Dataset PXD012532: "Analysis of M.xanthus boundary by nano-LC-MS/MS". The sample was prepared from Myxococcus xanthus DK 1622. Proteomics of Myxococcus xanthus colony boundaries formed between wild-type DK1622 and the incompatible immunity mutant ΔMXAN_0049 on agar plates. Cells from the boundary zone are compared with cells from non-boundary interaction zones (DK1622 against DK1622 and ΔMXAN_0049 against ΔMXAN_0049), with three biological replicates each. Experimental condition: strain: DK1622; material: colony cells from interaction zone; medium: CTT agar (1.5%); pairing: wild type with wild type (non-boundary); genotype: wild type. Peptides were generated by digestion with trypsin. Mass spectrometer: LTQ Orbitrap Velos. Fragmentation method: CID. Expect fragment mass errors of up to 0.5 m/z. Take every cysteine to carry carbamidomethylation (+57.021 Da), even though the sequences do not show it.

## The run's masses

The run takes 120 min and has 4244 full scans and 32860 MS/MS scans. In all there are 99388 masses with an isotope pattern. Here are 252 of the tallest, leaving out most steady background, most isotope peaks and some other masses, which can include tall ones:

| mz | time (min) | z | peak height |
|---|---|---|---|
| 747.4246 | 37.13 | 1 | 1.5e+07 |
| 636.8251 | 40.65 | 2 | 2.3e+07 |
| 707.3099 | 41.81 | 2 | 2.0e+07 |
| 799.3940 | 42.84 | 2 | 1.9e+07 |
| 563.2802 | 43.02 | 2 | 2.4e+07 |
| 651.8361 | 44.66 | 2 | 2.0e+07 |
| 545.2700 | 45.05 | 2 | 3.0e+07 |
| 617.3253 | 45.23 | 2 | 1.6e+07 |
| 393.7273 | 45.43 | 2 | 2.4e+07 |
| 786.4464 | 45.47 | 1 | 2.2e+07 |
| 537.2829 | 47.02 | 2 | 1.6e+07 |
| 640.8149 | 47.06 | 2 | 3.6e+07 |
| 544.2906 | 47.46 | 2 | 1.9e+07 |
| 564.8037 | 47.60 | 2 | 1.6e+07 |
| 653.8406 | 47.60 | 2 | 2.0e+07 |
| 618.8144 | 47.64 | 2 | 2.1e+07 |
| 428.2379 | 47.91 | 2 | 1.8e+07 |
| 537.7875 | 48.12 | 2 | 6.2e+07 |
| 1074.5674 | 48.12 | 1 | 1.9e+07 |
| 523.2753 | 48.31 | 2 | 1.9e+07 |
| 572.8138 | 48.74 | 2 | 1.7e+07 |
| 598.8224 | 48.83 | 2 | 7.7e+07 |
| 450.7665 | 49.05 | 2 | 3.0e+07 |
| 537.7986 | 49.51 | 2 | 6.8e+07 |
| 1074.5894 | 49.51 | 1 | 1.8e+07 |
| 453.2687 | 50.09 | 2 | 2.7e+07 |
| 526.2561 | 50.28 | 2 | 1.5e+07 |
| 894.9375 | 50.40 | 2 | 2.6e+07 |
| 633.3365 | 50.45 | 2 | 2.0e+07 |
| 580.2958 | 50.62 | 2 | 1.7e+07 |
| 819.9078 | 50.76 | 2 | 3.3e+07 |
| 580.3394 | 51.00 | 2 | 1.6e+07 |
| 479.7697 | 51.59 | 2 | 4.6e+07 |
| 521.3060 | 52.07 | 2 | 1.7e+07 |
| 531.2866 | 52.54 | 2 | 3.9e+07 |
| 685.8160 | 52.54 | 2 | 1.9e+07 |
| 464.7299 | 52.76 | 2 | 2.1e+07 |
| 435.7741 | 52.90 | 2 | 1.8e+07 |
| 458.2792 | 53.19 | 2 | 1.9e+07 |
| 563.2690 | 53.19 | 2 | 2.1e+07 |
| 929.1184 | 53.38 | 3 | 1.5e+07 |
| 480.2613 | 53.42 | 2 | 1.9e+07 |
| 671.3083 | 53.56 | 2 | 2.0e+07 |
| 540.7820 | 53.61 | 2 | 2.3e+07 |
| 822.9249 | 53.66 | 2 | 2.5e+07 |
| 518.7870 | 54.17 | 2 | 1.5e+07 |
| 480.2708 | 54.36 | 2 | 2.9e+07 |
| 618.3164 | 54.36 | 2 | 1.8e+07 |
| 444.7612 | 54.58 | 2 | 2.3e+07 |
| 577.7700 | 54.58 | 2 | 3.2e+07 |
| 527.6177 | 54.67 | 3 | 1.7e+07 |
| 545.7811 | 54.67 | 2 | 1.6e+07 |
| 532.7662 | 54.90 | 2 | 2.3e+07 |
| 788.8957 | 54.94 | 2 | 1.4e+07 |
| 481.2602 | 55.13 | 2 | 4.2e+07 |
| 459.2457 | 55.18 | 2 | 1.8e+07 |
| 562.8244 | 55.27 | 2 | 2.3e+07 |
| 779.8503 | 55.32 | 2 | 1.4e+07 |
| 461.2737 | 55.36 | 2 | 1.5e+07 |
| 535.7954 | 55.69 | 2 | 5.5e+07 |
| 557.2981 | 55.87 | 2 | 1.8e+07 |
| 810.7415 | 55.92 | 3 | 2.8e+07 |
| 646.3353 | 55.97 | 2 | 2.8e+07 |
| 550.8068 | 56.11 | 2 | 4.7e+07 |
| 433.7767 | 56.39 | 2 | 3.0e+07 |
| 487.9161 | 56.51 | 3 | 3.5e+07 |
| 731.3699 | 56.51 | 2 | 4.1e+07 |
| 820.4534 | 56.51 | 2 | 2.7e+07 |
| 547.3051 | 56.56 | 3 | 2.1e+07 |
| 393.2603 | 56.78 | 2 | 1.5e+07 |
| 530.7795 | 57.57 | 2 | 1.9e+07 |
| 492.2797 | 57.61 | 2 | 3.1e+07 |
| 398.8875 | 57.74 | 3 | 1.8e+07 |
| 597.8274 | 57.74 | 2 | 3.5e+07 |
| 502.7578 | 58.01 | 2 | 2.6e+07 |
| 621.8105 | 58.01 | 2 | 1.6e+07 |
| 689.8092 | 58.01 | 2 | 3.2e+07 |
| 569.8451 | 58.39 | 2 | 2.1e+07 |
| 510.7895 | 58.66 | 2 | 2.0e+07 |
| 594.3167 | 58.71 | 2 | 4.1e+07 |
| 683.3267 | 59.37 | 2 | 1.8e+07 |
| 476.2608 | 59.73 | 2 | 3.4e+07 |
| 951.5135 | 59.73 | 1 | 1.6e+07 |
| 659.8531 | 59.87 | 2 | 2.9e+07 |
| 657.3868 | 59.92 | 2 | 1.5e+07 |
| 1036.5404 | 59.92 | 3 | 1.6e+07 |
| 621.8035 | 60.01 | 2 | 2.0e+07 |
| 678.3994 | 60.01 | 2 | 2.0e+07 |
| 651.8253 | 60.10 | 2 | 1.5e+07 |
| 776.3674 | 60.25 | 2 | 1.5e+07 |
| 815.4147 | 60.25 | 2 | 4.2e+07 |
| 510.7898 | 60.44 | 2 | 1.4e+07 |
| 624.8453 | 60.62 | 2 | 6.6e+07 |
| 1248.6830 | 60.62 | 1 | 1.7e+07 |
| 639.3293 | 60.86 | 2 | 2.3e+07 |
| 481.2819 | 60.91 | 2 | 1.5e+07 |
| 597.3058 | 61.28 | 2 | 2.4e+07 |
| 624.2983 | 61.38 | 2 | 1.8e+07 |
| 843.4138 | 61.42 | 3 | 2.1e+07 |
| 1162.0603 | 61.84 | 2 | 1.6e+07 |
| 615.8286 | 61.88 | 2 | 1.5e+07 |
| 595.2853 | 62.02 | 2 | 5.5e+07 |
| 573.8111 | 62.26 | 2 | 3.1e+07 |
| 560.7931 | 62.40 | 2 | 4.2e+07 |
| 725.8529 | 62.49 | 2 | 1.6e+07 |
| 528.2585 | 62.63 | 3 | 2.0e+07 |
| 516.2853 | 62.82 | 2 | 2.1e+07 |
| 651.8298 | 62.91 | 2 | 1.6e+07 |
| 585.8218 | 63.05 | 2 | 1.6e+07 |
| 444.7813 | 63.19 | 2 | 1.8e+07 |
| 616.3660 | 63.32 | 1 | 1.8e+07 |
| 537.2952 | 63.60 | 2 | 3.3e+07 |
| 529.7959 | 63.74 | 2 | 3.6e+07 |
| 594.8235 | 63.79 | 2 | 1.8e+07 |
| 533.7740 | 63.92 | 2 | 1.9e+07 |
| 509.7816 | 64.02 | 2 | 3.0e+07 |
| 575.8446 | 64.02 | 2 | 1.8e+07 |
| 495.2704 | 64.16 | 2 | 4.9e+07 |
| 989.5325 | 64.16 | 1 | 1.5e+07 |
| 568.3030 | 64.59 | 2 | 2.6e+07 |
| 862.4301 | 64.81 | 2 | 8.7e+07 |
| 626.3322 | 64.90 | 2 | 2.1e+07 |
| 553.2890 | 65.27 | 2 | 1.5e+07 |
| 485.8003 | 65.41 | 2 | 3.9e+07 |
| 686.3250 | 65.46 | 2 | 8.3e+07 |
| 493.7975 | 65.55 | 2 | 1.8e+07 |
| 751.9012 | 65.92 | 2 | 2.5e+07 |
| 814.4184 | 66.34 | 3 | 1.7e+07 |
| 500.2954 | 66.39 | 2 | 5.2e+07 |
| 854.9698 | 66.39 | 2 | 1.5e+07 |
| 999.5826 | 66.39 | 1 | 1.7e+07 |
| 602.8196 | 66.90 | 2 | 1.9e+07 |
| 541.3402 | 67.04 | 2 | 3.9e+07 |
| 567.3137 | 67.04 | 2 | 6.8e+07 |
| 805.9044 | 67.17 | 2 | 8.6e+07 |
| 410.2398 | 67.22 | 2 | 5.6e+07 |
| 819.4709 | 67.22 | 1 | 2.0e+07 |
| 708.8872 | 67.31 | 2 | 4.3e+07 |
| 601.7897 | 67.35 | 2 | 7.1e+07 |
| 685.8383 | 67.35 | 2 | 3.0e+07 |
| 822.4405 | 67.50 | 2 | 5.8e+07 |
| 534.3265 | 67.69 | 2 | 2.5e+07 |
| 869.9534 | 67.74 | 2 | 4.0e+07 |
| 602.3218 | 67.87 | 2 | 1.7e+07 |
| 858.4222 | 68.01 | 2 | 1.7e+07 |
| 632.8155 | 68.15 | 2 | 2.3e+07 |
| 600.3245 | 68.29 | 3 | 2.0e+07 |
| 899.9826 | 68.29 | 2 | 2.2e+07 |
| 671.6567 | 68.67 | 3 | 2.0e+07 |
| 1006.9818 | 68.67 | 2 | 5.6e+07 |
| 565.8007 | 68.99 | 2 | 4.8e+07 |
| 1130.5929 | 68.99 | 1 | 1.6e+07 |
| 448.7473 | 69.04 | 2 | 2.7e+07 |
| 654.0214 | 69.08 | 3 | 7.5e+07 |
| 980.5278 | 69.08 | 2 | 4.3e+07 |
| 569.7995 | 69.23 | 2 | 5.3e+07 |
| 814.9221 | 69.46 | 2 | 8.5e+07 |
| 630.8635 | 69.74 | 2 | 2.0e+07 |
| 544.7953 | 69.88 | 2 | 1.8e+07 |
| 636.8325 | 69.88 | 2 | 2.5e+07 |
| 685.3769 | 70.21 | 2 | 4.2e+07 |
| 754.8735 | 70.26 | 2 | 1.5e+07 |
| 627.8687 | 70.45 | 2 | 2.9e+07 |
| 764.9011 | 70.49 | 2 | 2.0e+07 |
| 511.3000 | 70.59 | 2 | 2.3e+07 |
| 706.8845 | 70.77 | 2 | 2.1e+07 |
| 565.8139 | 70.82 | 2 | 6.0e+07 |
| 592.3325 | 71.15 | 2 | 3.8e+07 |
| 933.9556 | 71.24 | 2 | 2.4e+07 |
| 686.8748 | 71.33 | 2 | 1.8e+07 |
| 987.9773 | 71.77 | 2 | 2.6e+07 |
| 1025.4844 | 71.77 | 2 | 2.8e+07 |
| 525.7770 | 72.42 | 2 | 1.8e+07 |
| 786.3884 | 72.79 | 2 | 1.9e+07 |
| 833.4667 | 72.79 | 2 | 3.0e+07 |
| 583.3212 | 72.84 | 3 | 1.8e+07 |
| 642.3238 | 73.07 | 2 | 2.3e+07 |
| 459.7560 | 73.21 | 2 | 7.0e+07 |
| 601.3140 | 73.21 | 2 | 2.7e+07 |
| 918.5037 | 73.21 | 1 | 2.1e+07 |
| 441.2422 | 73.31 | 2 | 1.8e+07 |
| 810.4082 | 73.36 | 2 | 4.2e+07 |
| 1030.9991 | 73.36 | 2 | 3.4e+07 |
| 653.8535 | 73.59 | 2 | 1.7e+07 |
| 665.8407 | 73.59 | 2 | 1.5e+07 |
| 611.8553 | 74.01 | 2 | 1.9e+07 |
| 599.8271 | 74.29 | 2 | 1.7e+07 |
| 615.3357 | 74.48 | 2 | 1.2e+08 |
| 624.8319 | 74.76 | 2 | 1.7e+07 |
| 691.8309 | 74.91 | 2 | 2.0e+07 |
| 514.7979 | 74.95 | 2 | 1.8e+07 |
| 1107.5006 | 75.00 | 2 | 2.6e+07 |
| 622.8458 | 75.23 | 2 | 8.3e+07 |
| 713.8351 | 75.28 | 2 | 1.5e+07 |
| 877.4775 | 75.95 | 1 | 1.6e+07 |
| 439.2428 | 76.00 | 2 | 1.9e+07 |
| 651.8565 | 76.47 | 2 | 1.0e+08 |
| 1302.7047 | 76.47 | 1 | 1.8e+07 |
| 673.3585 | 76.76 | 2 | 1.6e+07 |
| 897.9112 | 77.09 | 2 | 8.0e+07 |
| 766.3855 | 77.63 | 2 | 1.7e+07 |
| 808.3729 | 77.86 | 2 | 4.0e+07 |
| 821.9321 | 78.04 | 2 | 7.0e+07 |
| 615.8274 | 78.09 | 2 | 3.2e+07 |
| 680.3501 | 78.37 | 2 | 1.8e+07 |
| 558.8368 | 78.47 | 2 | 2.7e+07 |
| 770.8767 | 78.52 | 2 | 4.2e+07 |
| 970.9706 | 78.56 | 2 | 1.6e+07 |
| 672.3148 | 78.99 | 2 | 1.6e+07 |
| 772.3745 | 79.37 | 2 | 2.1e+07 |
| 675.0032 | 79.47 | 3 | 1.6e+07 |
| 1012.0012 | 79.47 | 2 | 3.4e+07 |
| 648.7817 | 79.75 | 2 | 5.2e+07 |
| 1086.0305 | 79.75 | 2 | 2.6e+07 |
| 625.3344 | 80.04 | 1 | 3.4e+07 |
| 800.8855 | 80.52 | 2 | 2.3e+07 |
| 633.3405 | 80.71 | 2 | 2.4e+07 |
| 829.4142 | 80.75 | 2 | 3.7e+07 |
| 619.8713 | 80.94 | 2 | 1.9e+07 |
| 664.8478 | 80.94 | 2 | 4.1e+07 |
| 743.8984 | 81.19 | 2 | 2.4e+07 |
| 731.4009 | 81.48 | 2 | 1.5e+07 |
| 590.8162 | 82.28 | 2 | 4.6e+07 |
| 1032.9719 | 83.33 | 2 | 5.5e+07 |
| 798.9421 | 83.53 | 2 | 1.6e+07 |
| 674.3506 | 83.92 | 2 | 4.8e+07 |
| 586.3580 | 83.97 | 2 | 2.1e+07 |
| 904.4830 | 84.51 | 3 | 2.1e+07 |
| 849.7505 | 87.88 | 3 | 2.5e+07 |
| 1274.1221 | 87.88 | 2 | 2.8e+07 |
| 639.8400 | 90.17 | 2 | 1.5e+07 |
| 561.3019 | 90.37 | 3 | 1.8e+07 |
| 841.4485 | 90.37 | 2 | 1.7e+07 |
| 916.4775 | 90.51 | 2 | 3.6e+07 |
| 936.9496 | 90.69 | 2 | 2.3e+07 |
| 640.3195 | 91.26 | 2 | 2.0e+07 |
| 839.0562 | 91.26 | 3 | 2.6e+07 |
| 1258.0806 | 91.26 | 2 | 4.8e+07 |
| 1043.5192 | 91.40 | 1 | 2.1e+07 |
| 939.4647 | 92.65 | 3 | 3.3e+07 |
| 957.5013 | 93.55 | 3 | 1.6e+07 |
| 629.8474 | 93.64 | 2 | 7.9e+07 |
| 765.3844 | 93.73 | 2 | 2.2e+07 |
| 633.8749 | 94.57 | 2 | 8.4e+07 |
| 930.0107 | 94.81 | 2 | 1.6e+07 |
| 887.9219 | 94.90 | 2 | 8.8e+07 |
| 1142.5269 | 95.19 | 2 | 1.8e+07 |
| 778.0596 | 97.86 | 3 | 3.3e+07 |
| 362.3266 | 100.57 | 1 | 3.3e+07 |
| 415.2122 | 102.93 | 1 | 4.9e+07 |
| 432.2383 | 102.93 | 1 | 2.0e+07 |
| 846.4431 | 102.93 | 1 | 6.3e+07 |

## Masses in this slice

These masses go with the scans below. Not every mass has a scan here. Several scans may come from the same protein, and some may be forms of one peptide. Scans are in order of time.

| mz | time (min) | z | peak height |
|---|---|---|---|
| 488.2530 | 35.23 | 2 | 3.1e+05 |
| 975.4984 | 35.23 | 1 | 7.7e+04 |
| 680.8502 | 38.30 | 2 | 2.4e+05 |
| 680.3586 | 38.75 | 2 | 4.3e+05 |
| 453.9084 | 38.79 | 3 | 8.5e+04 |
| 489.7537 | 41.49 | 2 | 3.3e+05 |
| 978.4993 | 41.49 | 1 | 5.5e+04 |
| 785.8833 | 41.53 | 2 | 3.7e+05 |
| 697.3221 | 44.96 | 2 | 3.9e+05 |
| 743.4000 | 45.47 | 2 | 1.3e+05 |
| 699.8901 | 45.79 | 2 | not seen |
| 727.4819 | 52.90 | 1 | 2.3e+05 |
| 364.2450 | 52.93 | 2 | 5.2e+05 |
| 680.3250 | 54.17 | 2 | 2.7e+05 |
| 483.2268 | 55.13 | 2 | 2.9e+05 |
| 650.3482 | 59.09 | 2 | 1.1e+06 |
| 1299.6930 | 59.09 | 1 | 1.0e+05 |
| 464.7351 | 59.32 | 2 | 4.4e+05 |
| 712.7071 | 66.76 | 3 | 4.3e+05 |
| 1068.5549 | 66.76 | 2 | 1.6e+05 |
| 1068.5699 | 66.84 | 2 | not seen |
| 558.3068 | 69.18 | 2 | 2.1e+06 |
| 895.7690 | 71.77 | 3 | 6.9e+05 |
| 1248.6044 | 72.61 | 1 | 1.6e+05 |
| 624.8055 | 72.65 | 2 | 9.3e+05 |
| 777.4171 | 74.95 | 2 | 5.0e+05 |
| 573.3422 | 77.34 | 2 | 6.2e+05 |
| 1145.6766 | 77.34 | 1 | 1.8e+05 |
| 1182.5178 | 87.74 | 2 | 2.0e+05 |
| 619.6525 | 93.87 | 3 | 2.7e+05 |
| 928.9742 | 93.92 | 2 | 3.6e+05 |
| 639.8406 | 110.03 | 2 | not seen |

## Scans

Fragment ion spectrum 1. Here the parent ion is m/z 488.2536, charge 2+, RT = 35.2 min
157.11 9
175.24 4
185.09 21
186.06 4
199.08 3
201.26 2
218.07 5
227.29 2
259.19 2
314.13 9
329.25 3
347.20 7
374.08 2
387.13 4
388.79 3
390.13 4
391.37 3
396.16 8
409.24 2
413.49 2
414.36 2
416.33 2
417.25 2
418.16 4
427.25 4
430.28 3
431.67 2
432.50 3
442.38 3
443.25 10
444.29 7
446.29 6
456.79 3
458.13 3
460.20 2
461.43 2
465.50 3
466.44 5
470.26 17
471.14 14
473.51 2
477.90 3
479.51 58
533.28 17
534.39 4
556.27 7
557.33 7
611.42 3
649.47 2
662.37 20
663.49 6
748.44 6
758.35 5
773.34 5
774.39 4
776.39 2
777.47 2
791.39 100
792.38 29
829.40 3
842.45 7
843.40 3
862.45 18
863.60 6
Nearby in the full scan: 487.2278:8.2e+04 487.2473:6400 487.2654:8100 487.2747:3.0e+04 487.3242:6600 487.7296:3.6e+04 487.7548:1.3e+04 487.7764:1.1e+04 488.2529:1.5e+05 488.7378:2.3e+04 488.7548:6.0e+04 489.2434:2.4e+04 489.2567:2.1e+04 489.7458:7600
Peptide candidates:
1. LAEESVEAK (almost certain)
From: Nucleoid-associated protein MXAN_1931 (MXAN_1931, Q1DAZ8)
Assignments: 157.11 a(2), 185.09 b(2), 218.07 y(2), 314.13 b(3), 329.25 y(3)-H2O, 347.20 y(3), 443.25 b(4), 446.29 y(4), 479.51 precursor-H2O(2+), 533.28 y(5), 534.39 y(5) 13C, 662.37 y(6), 663.49 y(6) 13C, 758.35 b(7), 773.34 y(7)-H2O, 791.39 y(7), 792.38 y(7) 13C, 829.40 b(8), 862.45 y(8), 863.60 y(8) 13C

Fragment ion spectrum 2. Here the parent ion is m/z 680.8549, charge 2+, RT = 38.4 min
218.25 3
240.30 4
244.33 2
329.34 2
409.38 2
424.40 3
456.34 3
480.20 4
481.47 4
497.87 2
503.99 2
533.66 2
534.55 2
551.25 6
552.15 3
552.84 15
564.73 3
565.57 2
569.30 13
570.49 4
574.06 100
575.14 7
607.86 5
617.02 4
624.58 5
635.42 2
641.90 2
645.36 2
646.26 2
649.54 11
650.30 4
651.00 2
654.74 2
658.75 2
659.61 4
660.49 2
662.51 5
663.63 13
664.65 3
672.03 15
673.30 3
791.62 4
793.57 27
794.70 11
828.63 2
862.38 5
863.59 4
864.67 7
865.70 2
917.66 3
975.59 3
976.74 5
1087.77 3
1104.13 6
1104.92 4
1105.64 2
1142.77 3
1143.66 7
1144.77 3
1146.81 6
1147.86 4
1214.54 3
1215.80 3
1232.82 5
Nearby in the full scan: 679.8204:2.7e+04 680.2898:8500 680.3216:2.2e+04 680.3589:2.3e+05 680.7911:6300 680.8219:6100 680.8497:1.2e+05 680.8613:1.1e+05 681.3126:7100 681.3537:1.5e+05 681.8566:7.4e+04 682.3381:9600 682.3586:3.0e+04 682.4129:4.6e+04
Peptide candidates: no peptide assigned

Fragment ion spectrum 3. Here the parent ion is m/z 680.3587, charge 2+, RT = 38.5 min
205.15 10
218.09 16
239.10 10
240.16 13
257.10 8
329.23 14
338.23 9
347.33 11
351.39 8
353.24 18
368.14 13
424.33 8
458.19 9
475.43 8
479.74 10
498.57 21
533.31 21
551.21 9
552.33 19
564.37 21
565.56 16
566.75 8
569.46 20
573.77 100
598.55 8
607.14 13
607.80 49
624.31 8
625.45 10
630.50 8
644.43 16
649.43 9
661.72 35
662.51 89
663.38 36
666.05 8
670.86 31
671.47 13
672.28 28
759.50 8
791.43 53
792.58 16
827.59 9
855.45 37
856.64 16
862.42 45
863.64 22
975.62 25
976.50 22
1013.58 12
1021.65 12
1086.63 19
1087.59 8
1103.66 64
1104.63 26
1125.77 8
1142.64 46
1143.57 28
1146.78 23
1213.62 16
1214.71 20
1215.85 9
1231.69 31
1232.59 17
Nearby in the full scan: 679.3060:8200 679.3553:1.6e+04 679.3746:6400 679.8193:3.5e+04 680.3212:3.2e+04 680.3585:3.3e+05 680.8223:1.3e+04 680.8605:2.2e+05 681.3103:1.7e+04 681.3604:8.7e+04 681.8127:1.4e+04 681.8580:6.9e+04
Against scan 1, this peptide measures about 384.21 Da heavier. Recurring here: that scan's y(2), y(3), y(5), y(6), y(7) and y(8). Shifted by that mass: scan 1's b(2) to 569.46 (b(5) here), b(4) to 827.59 (b(7) here), b(7) to 1142.64 (b(10) here), b(8) to 1213.62 (b(11) here).
Peptide candidates:
1. KQQLAEESVEAK (almost certain)
From: Nucleoid-associated protein MXAN_1931 (MXAN_1931, Q1DAZ8)
Assignments: 218.09 y(2), 240.16 b(2)-NH3, 257.10 b(2), 329.23 y(3)-H2O, 347.33 y(3), 533.31 y(5), 552.33 b(5)-NH3 or y(10)(2+), 569.46 b(5), 644.43 y(6)-H2O, 662.51 y(6), 663.38 y(6) 13C, 670.86 precursor-H2O(2+), 791.43 y(7), 792.58 y(7) 13C, 827.59 b(7), 862.42 y(8), 975.62 y(9), 1013.58 b(9), 1086.63 y(10)-NH3, 1087.59 y(10)-NH3 13C, 1103.66 y(10), 1104.63 y(10) 13C, 1142.64 b(10), 1143.57 b(10) 13C, 1213.62 b(11), 1214.71 y(11)-NH3, 1215.85 y(11)-NH3 13C, 1231.69 y(11), 1232.59 y(11) 13C

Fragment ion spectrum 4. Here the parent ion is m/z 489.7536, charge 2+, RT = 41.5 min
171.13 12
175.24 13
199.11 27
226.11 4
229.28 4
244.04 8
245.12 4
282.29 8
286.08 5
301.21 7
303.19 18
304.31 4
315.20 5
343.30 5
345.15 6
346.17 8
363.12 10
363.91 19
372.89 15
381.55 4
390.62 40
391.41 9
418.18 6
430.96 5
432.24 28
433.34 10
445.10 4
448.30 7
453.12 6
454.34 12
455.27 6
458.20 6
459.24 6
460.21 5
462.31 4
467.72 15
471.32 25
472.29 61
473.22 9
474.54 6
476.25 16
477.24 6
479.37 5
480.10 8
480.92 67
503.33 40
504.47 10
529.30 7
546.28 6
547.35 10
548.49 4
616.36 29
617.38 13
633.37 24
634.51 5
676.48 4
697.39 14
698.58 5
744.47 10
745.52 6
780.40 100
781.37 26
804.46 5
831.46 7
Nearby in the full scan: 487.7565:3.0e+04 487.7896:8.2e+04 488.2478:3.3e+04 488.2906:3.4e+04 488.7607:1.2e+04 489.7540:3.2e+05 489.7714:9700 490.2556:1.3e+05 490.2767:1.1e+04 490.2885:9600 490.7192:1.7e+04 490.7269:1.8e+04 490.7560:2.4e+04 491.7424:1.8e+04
Peptide candidates:
1. FSQLAEQR (almost certain)
From: Orotidine 5'-phosphate decarboxylase (pyrF, P24220)
Assignments: 175.24 y(1), 286.08 y(2)-NH3, 303.19 y(2), 345.15 b(3)-H2O, 346.17 b(3)-NH3, 363.12 b(3), 363.91 y(6)-H2O(2+), 372.89 y(6)(2+), 432.24 y(3), 433.34 y(3) 13C, 448.30 a(4), 458.20 b(4)-H2O, 459.24 b(4)-NH3, 476.25 b(4), 477.24 b(4) 13C, 480.92 precursor-H2O(2+), 503.33 y(4), 504.47 y(4) 13C, 529.30 b(5)-H2O, 547.35 b(5), 548.49 b(5) 13C, 616.36 y(5), 617.38 y(5) 13C, 676.48 b(6), 744.47 y(6), 745.52 y(6) 13C, 804.46 b(7), 831.46 y(7)

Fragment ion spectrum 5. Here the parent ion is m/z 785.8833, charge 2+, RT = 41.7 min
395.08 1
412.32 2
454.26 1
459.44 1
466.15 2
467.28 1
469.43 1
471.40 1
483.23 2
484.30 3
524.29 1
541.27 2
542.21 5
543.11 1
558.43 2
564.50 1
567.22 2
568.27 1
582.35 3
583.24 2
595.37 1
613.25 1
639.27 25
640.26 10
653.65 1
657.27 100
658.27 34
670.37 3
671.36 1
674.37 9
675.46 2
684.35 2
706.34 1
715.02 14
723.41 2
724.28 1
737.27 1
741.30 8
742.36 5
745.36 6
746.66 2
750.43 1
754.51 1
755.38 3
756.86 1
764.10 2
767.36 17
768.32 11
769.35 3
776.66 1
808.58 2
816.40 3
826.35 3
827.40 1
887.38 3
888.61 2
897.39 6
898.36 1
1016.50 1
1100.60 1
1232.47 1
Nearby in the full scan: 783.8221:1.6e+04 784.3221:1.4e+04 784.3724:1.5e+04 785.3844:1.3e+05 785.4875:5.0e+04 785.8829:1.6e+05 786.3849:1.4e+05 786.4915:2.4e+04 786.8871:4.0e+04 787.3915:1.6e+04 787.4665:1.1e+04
Peptide candidates:
1. AAPVDTEAAAPAEETK (almost certain)
From: Large ribosomal subunit protein bL17 (rplQ, Q1D747)
Assignments: 657.27 y(6)-NH3 or y(13)-H2O(2+), 674.37 y(6), 675.46 y(6) 13C, 715.02 y(14)(2+), 741.30 y(15)-H2O(2+), 745.36 y(7), 755.38 b(8), 816.40 y(8), 826.35 b(9), 827.40 b(9) 13C, 887.38 y(9), 897.39 b(10), 898.36 b(10) 13C

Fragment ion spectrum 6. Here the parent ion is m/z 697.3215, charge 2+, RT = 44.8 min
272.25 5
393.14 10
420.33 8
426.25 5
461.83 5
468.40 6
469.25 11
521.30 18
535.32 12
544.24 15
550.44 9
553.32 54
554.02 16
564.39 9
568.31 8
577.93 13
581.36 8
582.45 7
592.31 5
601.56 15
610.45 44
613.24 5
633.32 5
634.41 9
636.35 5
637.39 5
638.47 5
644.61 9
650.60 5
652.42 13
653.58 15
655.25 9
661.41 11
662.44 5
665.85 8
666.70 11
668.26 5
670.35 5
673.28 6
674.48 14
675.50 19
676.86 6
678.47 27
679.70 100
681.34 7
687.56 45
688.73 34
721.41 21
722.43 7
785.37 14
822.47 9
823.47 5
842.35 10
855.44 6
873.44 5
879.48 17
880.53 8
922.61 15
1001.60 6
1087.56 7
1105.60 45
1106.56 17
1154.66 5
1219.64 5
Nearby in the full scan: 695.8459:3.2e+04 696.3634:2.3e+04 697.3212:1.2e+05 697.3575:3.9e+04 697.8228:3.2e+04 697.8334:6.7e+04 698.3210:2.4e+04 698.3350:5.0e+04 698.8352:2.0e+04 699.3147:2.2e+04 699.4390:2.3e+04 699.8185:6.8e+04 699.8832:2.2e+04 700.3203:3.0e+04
Peptide candidates:
1. SSNPEGTSLQMSR (almost certain)
From: Orotidine 5'-phosphate decarboxylase (pyrF, P24220)
Assignments: 272.25 b(3)-NH3, 393.14 y(3), 521.30 y(4), 544.24 a(6) or y(10)-H2O(2+), 553.32 y(10)(2+), 610.45 y(11)(2+), 634.41 y(5), 655.25 b(7)-H2O, 673.28 b(7), 721.41 y(6), 722.43 y(6) 13C, 822.47 y(7), 823.47 y(7) 13C, 855.44 b(9)-H2O, 873.44 b(9), 879.48 y(8), 880.53 y(8) 13C, 1001.60 b(10), 1087.56 y(10)-H2O, 1105.60 y(10), 1106.56 y(10) 13C

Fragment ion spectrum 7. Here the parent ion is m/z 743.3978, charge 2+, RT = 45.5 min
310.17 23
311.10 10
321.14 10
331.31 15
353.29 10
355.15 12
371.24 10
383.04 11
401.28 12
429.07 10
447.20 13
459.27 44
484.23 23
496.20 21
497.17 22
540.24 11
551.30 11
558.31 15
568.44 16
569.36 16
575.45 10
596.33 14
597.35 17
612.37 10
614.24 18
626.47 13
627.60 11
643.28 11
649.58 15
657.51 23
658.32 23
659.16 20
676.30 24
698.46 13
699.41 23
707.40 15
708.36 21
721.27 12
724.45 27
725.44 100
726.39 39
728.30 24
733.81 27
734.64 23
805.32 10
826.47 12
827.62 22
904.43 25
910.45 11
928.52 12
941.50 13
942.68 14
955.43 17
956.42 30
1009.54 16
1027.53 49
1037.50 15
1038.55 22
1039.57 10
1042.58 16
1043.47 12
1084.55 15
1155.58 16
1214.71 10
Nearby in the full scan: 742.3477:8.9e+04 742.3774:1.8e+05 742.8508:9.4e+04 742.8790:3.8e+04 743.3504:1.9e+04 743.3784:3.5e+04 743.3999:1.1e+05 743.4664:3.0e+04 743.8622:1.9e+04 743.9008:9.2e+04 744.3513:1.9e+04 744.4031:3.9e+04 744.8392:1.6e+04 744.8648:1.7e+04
Peptide candidates:
1. VADAAGSSVAVVKPQS (almost certain)
From: Orotidine 5'-phosphate decarboxylase (pyrF, P24220)
Assignments: 331.31 y(3), 459.27 y(4), 558.31 y(5), 657.51 y(6), 728.30 y(7), 827.62 y(8), 910.45 b(11)-H2O, 928.52 b(11), 1009.54 b(12)-H2O, 1027.53 b(12), 1155.58 b(13)

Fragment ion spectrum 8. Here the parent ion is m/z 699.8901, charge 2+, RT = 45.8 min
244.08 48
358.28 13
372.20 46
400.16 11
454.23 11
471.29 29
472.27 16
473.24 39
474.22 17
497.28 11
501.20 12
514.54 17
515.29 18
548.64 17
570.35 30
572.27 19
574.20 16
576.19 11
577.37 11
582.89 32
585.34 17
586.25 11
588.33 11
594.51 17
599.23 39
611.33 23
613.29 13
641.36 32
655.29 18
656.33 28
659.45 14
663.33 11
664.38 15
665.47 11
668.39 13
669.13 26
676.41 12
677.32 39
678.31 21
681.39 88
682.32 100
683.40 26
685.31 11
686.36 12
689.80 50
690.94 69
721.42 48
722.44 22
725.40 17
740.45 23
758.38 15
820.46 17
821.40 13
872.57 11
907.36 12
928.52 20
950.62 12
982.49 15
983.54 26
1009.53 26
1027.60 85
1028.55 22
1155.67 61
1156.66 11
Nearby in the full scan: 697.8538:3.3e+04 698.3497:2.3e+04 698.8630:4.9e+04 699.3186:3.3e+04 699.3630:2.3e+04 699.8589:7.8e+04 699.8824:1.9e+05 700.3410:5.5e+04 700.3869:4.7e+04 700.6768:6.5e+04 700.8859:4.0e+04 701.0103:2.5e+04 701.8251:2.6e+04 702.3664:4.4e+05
Compared with scan 7, this peptide measures about 87.02 Da lighter. Shared peaks include that scan's b(11), b(12) and b(13). Shifted by that mass: scan 7's y(3) to 244.08 (y(2) here), y(4) to 372.20 (y(3) here), y(5) to 471.29 (y(4) here), y(6) to 570.35 (y(5) here), y(7) to 641.36 (y(6) here).
Peptide candidates:
1. VADAAGSSVAVVKPQ (almost certain)
From: Orotidine 5'-phosphate decarboxylase (pyrF, P24220)
Assignments: 244.08 y(2), 372.20 y(3), 400.16 a(5), 454.23 y(4)-NH3, 471.29 y(4), 570.35 y(5), 572.27 b(7), 641.36 y(6), 690.94 precursor-H2O(2+), 740.45 y(7), 758.38 b(9), 928.52 b(11), 1009.53 b(12)-H2O, 1027.60 b(12), 1028.55 b(12) 13C, 1155.67 b(13), 1156.66 b(13) 13C

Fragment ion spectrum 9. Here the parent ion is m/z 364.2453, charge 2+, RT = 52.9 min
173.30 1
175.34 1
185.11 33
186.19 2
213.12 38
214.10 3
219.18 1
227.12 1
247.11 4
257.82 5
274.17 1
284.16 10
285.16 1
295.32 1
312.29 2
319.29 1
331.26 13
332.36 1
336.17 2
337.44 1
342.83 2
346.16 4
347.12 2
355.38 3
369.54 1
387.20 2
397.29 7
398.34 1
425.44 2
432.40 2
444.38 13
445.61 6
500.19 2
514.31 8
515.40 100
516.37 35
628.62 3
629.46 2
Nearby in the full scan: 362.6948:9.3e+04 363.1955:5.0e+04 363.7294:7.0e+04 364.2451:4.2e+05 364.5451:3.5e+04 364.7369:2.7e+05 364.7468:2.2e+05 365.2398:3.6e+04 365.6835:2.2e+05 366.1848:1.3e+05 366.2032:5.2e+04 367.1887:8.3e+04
Peptide candidates:
1. VLAIGVR (highly likely)
From: Transcriptional regulator CarD (carD, Q1D0R2)
Assignments: 185.11 a(2), 213.12 b(2), 284.16 b(3), 331.26 y(3), 355.38 precursor-H2O(2+), 397.29 b(4), 398.34 b(4) 13C, 444.38 y(4), 515.40 y(5), 516.37 y(5) 13C

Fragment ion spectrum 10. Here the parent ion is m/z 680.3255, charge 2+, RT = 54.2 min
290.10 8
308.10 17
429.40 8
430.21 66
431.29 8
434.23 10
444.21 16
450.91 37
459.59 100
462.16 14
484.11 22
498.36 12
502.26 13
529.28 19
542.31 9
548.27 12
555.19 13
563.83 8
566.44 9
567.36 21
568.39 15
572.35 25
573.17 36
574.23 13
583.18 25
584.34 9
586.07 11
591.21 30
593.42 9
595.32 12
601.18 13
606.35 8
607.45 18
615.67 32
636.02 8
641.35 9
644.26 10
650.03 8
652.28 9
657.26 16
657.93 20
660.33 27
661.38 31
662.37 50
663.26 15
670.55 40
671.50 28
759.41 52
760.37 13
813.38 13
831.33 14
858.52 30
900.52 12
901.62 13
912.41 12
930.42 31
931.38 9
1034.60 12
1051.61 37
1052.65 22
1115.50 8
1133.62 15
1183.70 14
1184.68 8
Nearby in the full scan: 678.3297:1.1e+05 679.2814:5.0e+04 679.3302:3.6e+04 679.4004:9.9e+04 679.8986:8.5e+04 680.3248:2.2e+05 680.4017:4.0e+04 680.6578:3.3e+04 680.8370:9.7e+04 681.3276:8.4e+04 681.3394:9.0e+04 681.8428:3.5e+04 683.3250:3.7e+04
Peptide candidates:
1. EEDGAVVMVPEGK (almost certain)
From: Transcriptional regulator CarD (carD, Q1D0R2)
Assignments: 430.21 y(4), 431.29 y(4) 13C, 484.11 b(5)-H2O, 502.26 b(5), 529.28 y(5), 583.18 b(6)-H2O, 584.34 b(6)-H2O 13C, 601.18 b(6), 615.67 y(12)(2+), 660.33 y(6), 759.41 y(7), 760.37 y(7) 13C, 813.38 b(8)-H2O, 831.33 b(8), 858.52 y(8), 912.41 b(9)-H2O, 930.42 b(9), 931.38 b(9) 13C

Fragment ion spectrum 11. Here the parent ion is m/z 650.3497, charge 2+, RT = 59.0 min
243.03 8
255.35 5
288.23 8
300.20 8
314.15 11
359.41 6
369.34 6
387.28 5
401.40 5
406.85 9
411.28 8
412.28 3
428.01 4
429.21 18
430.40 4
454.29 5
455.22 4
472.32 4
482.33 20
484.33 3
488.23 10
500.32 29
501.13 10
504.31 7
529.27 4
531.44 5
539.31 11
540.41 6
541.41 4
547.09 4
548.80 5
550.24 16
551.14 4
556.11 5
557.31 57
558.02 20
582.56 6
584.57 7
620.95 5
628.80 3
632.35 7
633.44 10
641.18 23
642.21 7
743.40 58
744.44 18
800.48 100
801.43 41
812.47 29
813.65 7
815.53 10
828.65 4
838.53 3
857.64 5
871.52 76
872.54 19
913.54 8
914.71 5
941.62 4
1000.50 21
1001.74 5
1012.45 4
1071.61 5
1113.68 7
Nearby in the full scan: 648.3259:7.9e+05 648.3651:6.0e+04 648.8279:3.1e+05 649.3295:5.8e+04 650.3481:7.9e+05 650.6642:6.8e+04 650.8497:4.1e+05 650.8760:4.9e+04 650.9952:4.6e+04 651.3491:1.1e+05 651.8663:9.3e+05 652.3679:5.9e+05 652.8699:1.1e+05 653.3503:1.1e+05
Peptide candidates:
1. SVLEAGPDTAALR (almost certain)
From: Orotidine 5'-phosphate decarboxylase (pyrF, P24220)
Assignments: 288.23 y(2), 300.20 b(3), 411.28 b(4)-H2O, 429.21 b(4), 472.32 a(5), 482.33 b(5)-H2O, 500.32 b(5), 501.13 b(5) 13C, 529.27 a(6), 531.44 y(5), 539.31 b(6)-H2O, 557.31 b(6), 641.18 precursor-H2O(2+), 743.40 y(7), 744.44 y(7) 13C, 800.48 y(8), 801.43 y(8) 13C, 871.52 y(9), 872.54 y(9) 13C, 1000.50 y(10), 1012.45 b(11), 1113.68 y(11)

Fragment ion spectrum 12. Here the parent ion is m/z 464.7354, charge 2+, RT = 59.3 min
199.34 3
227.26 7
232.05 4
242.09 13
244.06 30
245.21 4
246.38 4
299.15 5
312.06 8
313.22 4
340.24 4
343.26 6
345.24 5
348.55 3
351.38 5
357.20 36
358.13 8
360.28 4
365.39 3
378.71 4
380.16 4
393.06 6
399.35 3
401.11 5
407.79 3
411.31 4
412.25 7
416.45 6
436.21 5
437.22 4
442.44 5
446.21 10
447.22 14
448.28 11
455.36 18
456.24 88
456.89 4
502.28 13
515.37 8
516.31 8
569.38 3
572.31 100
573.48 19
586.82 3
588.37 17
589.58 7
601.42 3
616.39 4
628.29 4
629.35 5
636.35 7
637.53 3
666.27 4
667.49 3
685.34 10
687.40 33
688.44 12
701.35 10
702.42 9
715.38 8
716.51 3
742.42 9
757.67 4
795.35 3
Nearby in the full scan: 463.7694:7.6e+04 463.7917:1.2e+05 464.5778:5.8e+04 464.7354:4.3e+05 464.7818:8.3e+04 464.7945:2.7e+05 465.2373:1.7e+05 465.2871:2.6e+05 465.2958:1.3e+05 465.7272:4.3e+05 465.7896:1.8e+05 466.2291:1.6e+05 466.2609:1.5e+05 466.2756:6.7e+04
Peptide candidates:
1. WGLPDNAR (almost certain)
From: Orotidine 5'-phosphate decarboxylase (pyrF, P24220)
Assignments: 244.06 b(2), 357.20 b(3), 358.13 b(3) 13C, 360.28 y(3), 436.21 b(4)-H2O, 569.38 b(5), 572.31 y(5), 573.48 y(5) 13C, 666.27 b(6)-NH3, 685.34 y(6), 742.42 y(7)

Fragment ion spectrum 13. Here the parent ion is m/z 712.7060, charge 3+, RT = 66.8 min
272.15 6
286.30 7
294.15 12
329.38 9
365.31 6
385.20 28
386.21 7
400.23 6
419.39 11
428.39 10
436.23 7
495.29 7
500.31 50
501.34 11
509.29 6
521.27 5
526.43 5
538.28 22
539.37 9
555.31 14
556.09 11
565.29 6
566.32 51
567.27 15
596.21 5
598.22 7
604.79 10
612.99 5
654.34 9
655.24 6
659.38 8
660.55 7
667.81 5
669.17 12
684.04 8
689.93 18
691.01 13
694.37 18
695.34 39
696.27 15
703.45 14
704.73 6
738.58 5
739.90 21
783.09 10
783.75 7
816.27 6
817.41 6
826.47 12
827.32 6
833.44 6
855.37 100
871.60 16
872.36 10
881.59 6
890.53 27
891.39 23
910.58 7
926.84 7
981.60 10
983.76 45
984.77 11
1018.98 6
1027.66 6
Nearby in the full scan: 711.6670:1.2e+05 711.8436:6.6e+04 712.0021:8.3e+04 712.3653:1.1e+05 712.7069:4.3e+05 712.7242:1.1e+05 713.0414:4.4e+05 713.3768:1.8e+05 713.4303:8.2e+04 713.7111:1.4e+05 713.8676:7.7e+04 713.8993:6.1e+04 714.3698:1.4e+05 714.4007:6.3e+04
Peptide candidates:
1. VADAAGSSVAVVKPQSAFFER (almost certain)
From: Orotidine 5'-phosphate decarboxylase (pyrF, P24220)
Assignments: 428.39 b(5), 598.22 y(4), 604.79 y(10)(2+), 654.34 y(11)(2+), 659.38 b(8), 669.17 y(5), 689.93 y(12)(2+), 739.90 y(13)(2+), 783.09 y(14)(2+), 826.47 y(15)(2+), 855.37 y(16)(2+), 890.53 y(17)(2+), 981.60 y(8) or b(20)(2+), 983.76 y(19)(2+), 1018.98 y(20)(2+), 1027.66 b(12)

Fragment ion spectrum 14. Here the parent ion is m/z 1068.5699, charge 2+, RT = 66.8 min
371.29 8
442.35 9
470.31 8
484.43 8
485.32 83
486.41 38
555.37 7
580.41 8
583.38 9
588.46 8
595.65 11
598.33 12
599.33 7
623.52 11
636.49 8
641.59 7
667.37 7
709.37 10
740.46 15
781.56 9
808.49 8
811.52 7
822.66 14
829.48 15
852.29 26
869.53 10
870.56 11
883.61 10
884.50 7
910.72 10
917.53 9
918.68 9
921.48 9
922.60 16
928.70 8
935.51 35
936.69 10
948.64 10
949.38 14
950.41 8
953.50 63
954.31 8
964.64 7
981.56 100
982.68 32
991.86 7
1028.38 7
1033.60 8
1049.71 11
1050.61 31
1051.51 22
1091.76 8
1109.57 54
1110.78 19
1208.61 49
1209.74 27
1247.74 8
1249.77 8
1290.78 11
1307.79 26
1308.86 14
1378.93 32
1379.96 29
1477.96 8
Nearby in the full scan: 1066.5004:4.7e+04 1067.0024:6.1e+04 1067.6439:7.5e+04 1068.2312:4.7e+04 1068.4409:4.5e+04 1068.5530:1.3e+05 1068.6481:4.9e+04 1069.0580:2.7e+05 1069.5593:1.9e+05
Relative to scan 7, this peptide measures about 650.34 Da heavier. Shifted by that mass: scan 7's y(3) to 981.56 (y(8) here), y(4) to 1109.57 (y(9) here), y(5) to 1208.61 (y(10) here), y(6) to 1307.79 (y(11) here), y(7) to 1378.93 (y(12) here).
Peptide candidates:
1. VADAAGSSVAVVKPQSAFFER (highly likely)
From: Orotidine 5'-phosphate decarboxylase (pyrF, P24220)
Assignments: 485.32 b(6), 555.37 b(7)-NH3, 580.41 y(4)-H2O, 598.33 y(4), 740.46 b(9)-H2O, 811.52 b(10)-H2O, 829.48 b(10), 884.50 y(7), 964.64 y(8)-NH3, 981.56 y(8), 982.68 y(8) 13C, 1091.76 y(9)-H2O, 1109.57 y(9), 1208.61 y(10), 1209.74 y(10) 13C, 1290.78 y(11)-NH3, 1307.79 y(11), 1308.86 y(11) 13C, 1378.93 y(12), 1379.96 y(12) 13C, 1477.96 y(13)

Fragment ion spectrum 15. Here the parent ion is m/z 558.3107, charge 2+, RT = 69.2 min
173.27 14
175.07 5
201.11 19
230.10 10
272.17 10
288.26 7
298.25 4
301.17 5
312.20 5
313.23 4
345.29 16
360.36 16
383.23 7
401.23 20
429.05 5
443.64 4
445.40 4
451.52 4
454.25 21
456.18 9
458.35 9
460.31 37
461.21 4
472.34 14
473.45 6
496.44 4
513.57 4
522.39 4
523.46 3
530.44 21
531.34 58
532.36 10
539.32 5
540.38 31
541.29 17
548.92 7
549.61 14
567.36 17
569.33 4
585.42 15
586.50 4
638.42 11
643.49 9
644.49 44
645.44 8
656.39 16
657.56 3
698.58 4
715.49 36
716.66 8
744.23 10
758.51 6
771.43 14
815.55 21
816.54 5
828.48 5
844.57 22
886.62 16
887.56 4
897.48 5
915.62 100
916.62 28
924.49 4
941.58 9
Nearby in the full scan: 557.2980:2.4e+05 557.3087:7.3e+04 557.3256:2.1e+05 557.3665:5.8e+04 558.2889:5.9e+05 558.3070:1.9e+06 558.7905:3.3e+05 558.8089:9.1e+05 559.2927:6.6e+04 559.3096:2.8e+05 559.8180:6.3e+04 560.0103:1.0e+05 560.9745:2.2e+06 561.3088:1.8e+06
Peptide candidates:
1. TVAEALADGLR (almost certain)
From: Orotidine 5'-phosphate decarboxylase (pyrF, P24220)
Assignments: 173.27 a(2), 175.07 y(1), 201.11 b(2), 272.17 b(3), 288.26 y(2), 345.29 y(3), 383.23 b(4)-H2O, 401.23 b(4), 454.25 b(5)-H2O, 458.35 y(9)(2+), 460.31 y(4), 461.21 y(4) 13C, 472.34 b(5), 473.45 b(5) 13C, 531.34 y(5), 532.36 y(5) 13C, 549.61 precursor-H2O(2+), 567.36 b(6)-H2O, 585.42 b(6), 586.50 b(6) 13C, 638.42 b(7)-H2O, 644.49 y(6), 645.44 y(6) 13C, 656.39 b(7), 657.56 b(7) 13C, 715.49 y(7), 716.66 y(7) 13C, 771.43 b(8), 828.48 b(9), 844.57 y(8), 897.48 y(9)-H2O, 915.62 y(9), 916.62 y(9) 13C, 941.58 b(10)

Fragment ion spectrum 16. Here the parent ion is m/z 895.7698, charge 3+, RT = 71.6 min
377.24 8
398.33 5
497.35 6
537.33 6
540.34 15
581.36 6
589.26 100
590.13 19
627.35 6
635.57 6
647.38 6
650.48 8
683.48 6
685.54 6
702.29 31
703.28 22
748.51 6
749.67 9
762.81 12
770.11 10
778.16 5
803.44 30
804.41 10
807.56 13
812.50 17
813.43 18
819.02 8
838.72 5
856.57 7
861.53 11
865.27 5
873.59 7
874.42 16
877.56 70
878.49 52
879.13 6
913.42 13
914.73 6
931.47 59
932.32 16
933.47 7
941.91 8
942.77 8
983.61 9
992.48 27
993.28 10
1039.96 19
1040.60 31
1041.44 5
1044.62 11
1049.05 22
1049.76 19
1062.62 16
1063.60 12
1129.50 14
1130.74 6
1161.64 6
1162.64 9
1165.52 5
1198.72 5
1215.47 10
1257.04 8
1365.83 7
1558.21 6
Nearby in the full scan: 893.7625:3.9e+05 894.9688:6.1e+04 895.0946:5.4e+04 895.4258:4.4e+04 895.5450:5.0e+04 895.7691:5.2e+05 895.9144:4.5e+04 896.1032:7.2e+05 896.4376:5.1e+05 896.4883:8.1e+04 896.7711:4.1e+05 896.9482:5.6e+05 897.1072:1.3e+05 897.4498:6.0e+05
Peptide candidates:
1. AFNEKPGQDAAPVAGAVMGATLPDSDR (highly likely)
From: Orotidine 5'-phosphate decarboxylase (pyrF, P24220)
Assignments: 377.24 y(3), 581.36 y(11)(2+), 589.26 y(5), 590.13 y(5) 13C, 702.29 y(6), 762.81 b(16)(2+), 770.11 y(16)-H2O(2+), 803.44 y(7), 804.41 y(7) 13C, 812.50 b(17)(2+), 874.42 y(8), 913.42 y(9)-H2O, 931.47 y(9), 932.32 y(9) 13C, 941.91 b(20)(2+), 983.61 b(21)-H2O(2+), 992.48 b(21)(2+), 1062.62 y(10), 1063.60 y(10) 13C, 1129.50 b(11), 1161.64 y(11), 1198.72 b(25)(2+), 1215.47 y(12)-NH3

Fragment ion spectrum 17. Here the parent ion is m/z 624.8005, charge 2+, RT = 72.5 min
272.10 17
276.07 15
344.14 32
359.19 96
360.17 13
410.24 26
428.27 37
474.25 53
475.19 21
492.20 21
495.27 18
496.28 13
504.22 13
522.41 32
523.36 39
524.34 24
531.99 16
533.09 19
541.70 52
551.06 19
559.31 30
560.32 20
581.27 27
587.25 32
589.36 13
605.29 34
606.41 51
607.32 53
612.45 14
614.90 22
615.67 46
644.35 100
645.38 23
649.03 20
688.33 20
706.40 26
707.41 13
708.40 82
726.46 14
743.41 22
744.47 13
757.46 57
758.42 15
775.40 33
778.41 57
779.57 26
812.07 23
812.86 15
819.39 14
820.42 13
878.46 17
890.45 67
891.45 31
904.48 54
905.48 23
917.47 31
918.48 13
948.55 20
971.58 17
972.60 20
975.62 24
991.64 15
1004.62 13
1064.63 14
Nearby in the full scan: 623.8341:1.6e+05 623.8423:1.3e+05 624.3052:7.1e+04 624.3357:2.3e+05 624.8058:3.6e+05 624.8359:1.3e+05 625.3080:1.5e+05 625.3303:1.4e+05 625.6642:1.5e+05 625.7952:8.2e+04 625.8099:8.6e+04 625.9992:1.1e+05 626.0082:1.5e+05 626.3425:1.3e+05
Peptide candidates:
1. SPFCLGIDPSR (highly likely)
From: Orotidine 5'-phosphate decarboxylase (pyrF, P24220)
Assignments: 359.19 y(3), 360.17 y(3) 13C, 474.25 y(4), 475.19 y(4) 13C, 492.20 b(4), 581.27 y(10)(2+), 587.25 y(5), 605.29 b(5), 615.67 precursor-H2O(2+), 644.35 y(6), 645.38 y(6) 13C, 757.46 y(7), 758.42 y(7) 13C, 775.40 b(7), 890.45 b(8), 891.45 b(8) 13C, 917.47 y(8), 918.48 y(8) 13C, 1064.63 y(9)

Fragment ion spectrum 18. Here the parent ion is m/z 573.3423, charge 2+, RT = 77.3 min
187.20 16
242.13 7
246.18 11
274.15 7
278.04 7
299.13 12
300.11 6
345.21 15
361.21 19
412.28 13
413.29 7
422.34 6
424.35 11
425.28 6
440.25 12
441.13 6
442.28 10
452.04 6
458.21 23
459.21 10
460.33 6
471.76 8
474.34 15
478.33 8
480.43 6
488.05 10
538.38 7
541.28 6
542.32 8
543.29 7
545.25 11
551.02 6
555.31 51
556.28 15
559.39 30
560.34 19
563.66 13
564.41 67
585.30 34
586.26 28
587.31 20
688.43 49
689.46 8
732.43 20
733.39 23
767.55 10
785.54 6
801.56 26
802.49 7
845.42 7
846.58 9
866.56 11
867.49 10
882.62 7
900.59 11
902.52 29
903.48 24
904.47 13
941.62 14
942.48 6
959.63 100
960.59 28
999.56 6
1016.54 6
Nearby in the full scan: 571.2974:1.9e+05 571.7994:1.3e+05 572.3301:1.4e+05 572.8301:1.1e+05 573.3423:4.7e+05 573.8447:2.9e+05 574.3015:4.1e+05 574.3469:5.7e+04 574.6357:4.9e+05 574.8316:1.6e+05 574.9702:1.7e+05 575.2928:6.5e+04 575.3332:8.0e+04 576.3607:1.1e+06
Peptide candidates:
1. SVGTLTLLDVK (almost certain)
From: Orotidine 5'-phosphate decarboxylase (pyrF, P24220)
Assignments: 187.20 b(2), 246.18 y(2), 345.21 b(4), 361.21 y(3), 440.25 b(5)-H2O, 452.04 y(8)(2+), 458.21 b(5), 459.21 b(5) 13C, 474.34 y(4), 480.43 y(9)(2+), 541.28 b(6)-H2O, 559.39 b(6), 564.41 precursor-H2O(2+), 688.43 y(6), 689.46 y(6) 13C, 767.55 b(8)-H2O, 785.54 b(8), 801.56 y(7), 802.49 y(7) 13C, 882.62 b(9)-H2O, 900.59 b(9), 902.52 y(8), 941.62 y(9)-H2O, 959.63 y(9), 960.59 y(9) 13C, 999.56 b(10)

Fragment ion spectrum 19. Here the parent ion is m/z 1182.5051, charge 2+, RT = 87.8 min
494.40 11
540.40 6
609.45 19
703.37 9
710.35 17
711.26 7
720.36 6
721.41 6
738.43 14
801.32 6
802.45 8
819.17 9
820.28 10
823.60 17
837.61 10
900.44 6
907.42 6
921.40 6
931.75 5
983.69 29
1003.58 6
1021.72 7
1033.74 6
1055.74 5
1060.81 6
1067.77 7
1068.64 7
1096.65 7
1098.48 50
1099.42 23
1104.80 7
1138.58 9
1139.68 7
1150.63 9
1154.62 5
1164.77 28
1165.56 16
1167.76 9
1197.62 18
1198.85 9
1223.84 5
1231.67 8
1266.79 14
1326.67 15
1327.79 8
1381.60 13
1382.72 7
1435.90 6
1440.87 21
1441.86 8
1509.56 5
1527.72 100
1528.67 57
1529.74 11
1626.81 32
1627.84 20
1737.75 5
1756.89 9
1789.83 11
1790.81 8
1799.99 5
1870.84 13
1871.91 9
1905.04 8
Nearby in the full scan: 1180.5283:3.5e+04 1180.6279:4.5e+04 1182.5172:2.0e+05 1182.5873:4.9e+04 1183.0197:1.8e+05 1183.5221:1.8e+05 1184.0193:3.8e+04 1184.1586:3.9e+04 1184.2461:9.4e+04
Peptide candidates:
1. SSASGANYVSNEVDCLTDFEAK (highly likely)
From: 2-oxoisovalerate dehydrogenase subunit alpha (MXAN_4564, Q1D3P1)
Assignments: 494.40 y(4), 609.45 y(5), 710.35 y(6) or a(8), 720.36 b(8)-H2O, 721.41 b(8)-NH3, 738.43 b(8), 820.28 b(9)-NH3, 823.60 y(7), 837.61 b(9), 907.42 b(10)-NH3, 983.69 y(8), 1098.48 y(9), 1099.42 y(9) 13C, 1150.63 b(12)-NH3, 1167.76 b(12), 1197.62 y(10), 1266.79 b(13), 1326.67 y(11), 1327.79 y(11) 13C, 1381.60 b(14), 1382.72 b(14) 13C, 1440.87 y(12), 1441.86 y(12) 13C, 1527.72 y(13), 1528.67 y(13) 13C, 1626.81 y(14), 1627.84 y(14) 13C, 1737.75 b(17)-H2O, 1789.83 y(15), 1790.81 y(15) 13C, 1870.84 b(18), 1871.91 b(18) 13C

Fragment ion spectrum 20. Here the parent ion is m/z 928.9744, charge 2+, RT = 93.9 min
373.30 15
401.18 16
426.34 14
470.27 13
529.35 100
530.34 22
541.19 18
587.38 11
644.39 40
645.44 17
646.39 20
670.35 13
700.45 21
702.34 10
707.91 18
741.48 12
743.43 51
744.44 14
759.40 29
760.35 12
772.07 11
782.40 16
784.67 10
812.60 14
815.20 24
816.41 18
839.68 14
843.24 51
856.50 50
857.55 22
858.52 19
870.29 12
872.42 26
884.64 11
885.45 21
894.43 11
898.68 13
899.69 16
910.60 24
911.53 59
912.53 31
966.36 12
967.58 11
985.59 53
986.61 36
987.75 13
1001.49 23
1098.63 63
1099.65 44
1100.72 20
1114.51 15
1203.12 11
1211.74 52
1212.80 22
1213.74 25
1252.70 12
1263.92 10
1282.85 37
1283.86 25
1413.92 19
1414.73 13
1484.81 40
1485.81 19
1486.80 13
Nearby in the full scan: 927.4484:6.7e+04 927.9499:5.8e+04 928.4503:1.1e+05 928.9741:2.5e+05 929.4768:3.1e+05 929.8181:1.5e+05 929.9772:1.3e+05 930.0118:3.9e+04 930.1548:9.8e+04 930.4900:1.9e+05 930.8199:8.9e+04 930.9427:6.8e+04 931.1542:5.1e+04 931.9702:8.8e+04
Peptide candidates:
1. GDAAEMALLELVDRPEK (almost certain)
From: Large ribosomal subunit protein bL17 (rplQ, Q1D747)
Assignments: 373.30 y(3), 529.35 y(4), 530.34 y(4) 13C, 644.39 y(5), 645.44 y(5) 13C, 646.39 b(7), 743.43 y(6), 744.44 y(6) 13C, 759.40 b(8), 760.35 b(8) 13C, 772.07 y(13)(2+), 843.24 y(15)(2+), 856.50 y(7), 857.55 y(7) 13C, 872.42 b(9), 985.59 y(8), 986.61 y(8) 13C, 1001.49 b(10), 1098.63 y(9), 1099.65 y(9) 13C, 1114.51 b(11), 1211.74 y(10), 1212.80 y(10) 13C, 1213.74 b(12), 1282.85 y(11), 1283.86 y(11) 13C, 1413.92 y(12), 1414.73 y(12) 13C, 1484.81 b(14), 1485.81 b(14) 13C

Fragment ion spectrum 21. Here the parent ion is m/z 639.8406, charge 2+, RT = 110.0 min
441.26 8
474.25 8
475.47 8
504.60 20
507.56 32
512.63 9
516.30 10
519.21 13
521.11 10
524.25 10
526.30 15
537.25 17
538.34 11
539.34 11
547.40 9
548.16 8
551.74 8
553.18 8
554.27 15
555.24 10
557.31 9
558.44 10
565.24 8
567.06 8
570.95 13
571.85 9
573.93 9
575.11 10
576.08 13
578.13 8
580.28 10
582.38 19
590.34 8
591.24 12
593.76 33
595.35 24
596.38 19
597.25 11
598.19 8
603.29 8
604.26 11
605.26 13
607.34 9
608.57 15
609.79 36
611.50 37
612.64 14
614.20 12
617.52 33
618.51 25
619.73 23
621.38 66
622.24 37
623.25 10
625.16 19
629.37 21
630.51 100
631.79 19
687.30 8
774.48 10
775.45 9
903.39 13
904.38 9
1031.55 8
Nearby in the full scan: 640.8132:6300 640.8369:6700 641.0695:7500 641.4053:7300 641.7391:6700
Peptide candidates: none found

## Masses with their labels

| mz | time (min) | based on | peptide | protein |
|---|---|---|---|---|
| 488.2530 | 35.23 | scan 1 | LAEESVEAK | MXAN_1931 |
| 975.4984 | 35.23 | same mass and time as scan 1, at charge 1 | LAEESVEAK | MXAN_1931 |
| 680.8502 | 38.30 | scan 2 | unknown | - |
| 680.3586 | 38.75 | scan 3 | KQQLAEESVEAK | MXAN_1931 |
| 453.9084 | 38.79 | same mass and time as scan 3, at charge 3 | KQQLAEESVEAK | MXAN_1931 |
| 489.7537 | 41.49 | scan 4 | FSQLAEQR | pyrF |
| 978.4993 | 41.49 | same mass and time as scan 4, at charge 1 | FSQLAEQR | pyrF |
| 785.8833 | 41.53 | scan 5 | AAPVDTEAAAPAEETK | rplQ |
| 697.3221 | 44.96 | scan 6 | SSNPEGTSLQMSR | pyrF |
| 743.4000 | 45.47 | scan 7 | VADAAGSSVAVVKPQS | pyrF |
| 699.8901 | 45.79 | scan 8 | VADAAGSSVAVVKPQ | pyrF |
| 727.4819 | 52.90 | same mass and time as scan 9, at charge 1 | VLAIGVR | carD |
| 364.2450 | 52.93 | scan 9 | VLAIGVR | carD |
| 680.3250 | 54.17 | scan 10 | EEDGAVVMVPEGK | carD |
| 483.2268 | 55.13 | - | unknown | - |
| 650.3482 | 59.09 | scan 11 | SVLEAGPDTAALR | pyrF |
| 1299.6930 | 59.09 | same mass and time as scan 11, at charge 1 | SVLEAGPDTAALR | pyrF |
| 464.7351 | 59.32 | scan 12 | WGLPDNAR | pyrF |
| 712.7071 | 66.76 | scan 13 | VADAAGSSVAVVKPQSAFFER | pyrF |
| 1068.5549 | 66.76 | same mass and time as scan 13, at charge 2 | VADAAGSSVAVVKPQSAFFER | pyrF |
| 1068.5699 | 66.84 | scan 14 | VADAAGSSVAVVKPQSAFFER | pyrF |
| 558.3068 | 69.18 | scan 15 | TVAEALADGLR | pyrF |
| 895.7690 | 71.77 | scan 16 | AFNEKPGQDAAPVAGAVMGATLPDSDR | pyrF |
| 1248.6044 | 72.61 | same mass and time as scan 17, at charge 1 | SPFCLGIDPSR | pyrF |
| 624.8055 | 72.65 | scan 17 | SPFCLGIDPSR | pyrF |
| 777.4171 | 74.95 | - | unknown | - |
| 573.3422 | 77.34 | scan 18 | SVGTLTLLDVK | pyrF |
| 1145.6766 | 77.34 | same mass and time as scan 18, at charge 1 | SVGTLTLLDVK | pyrF |
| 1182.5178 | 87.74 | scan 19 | SSASGANYVSNEVDCLTDFEAK | 2-oxoisovalerate dehydrogenase subunit alpha (Q1D3P1) |
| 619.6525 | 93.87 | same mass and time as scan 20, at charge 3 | GDAAEMALLELVDRPEK | rplQ |
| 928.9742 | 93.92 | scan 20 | GDAAEMALLELVDRPEK | rplQ |
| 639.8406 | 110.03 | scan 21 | unknown | - |

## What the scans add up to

- Scans 1 and 3: 2 peptides of Nucleoid-associated protein MXAN_1931 (MXAN_1931, Q1DAZ8). These scans cover residues 24-35 of its 105 residues.
- Scans 4, 6, 7, 8, 11, 12, 13, 14, 15, 16, 17 and 18: 11 peptides of Orotidine 5'-phosphate decarboxylase (pyrF, P24220). These scans cover residues 11-29, 35-42, 51-71, 89-99, 157-169, 175-212 and 256-268 of its 288 residues.
- Scans 5 and 20: 2 peptides of Large ribosomal subunit protein bL17 (rplQ, Q1D747). These scans cover residues 105-137 of its 139 residues.
- Scans 9 and 10: 2 peptides of Transcriptional regulator CarD (carD, Q1D0R2). These scans cover residues 47-66 of its 316 residues.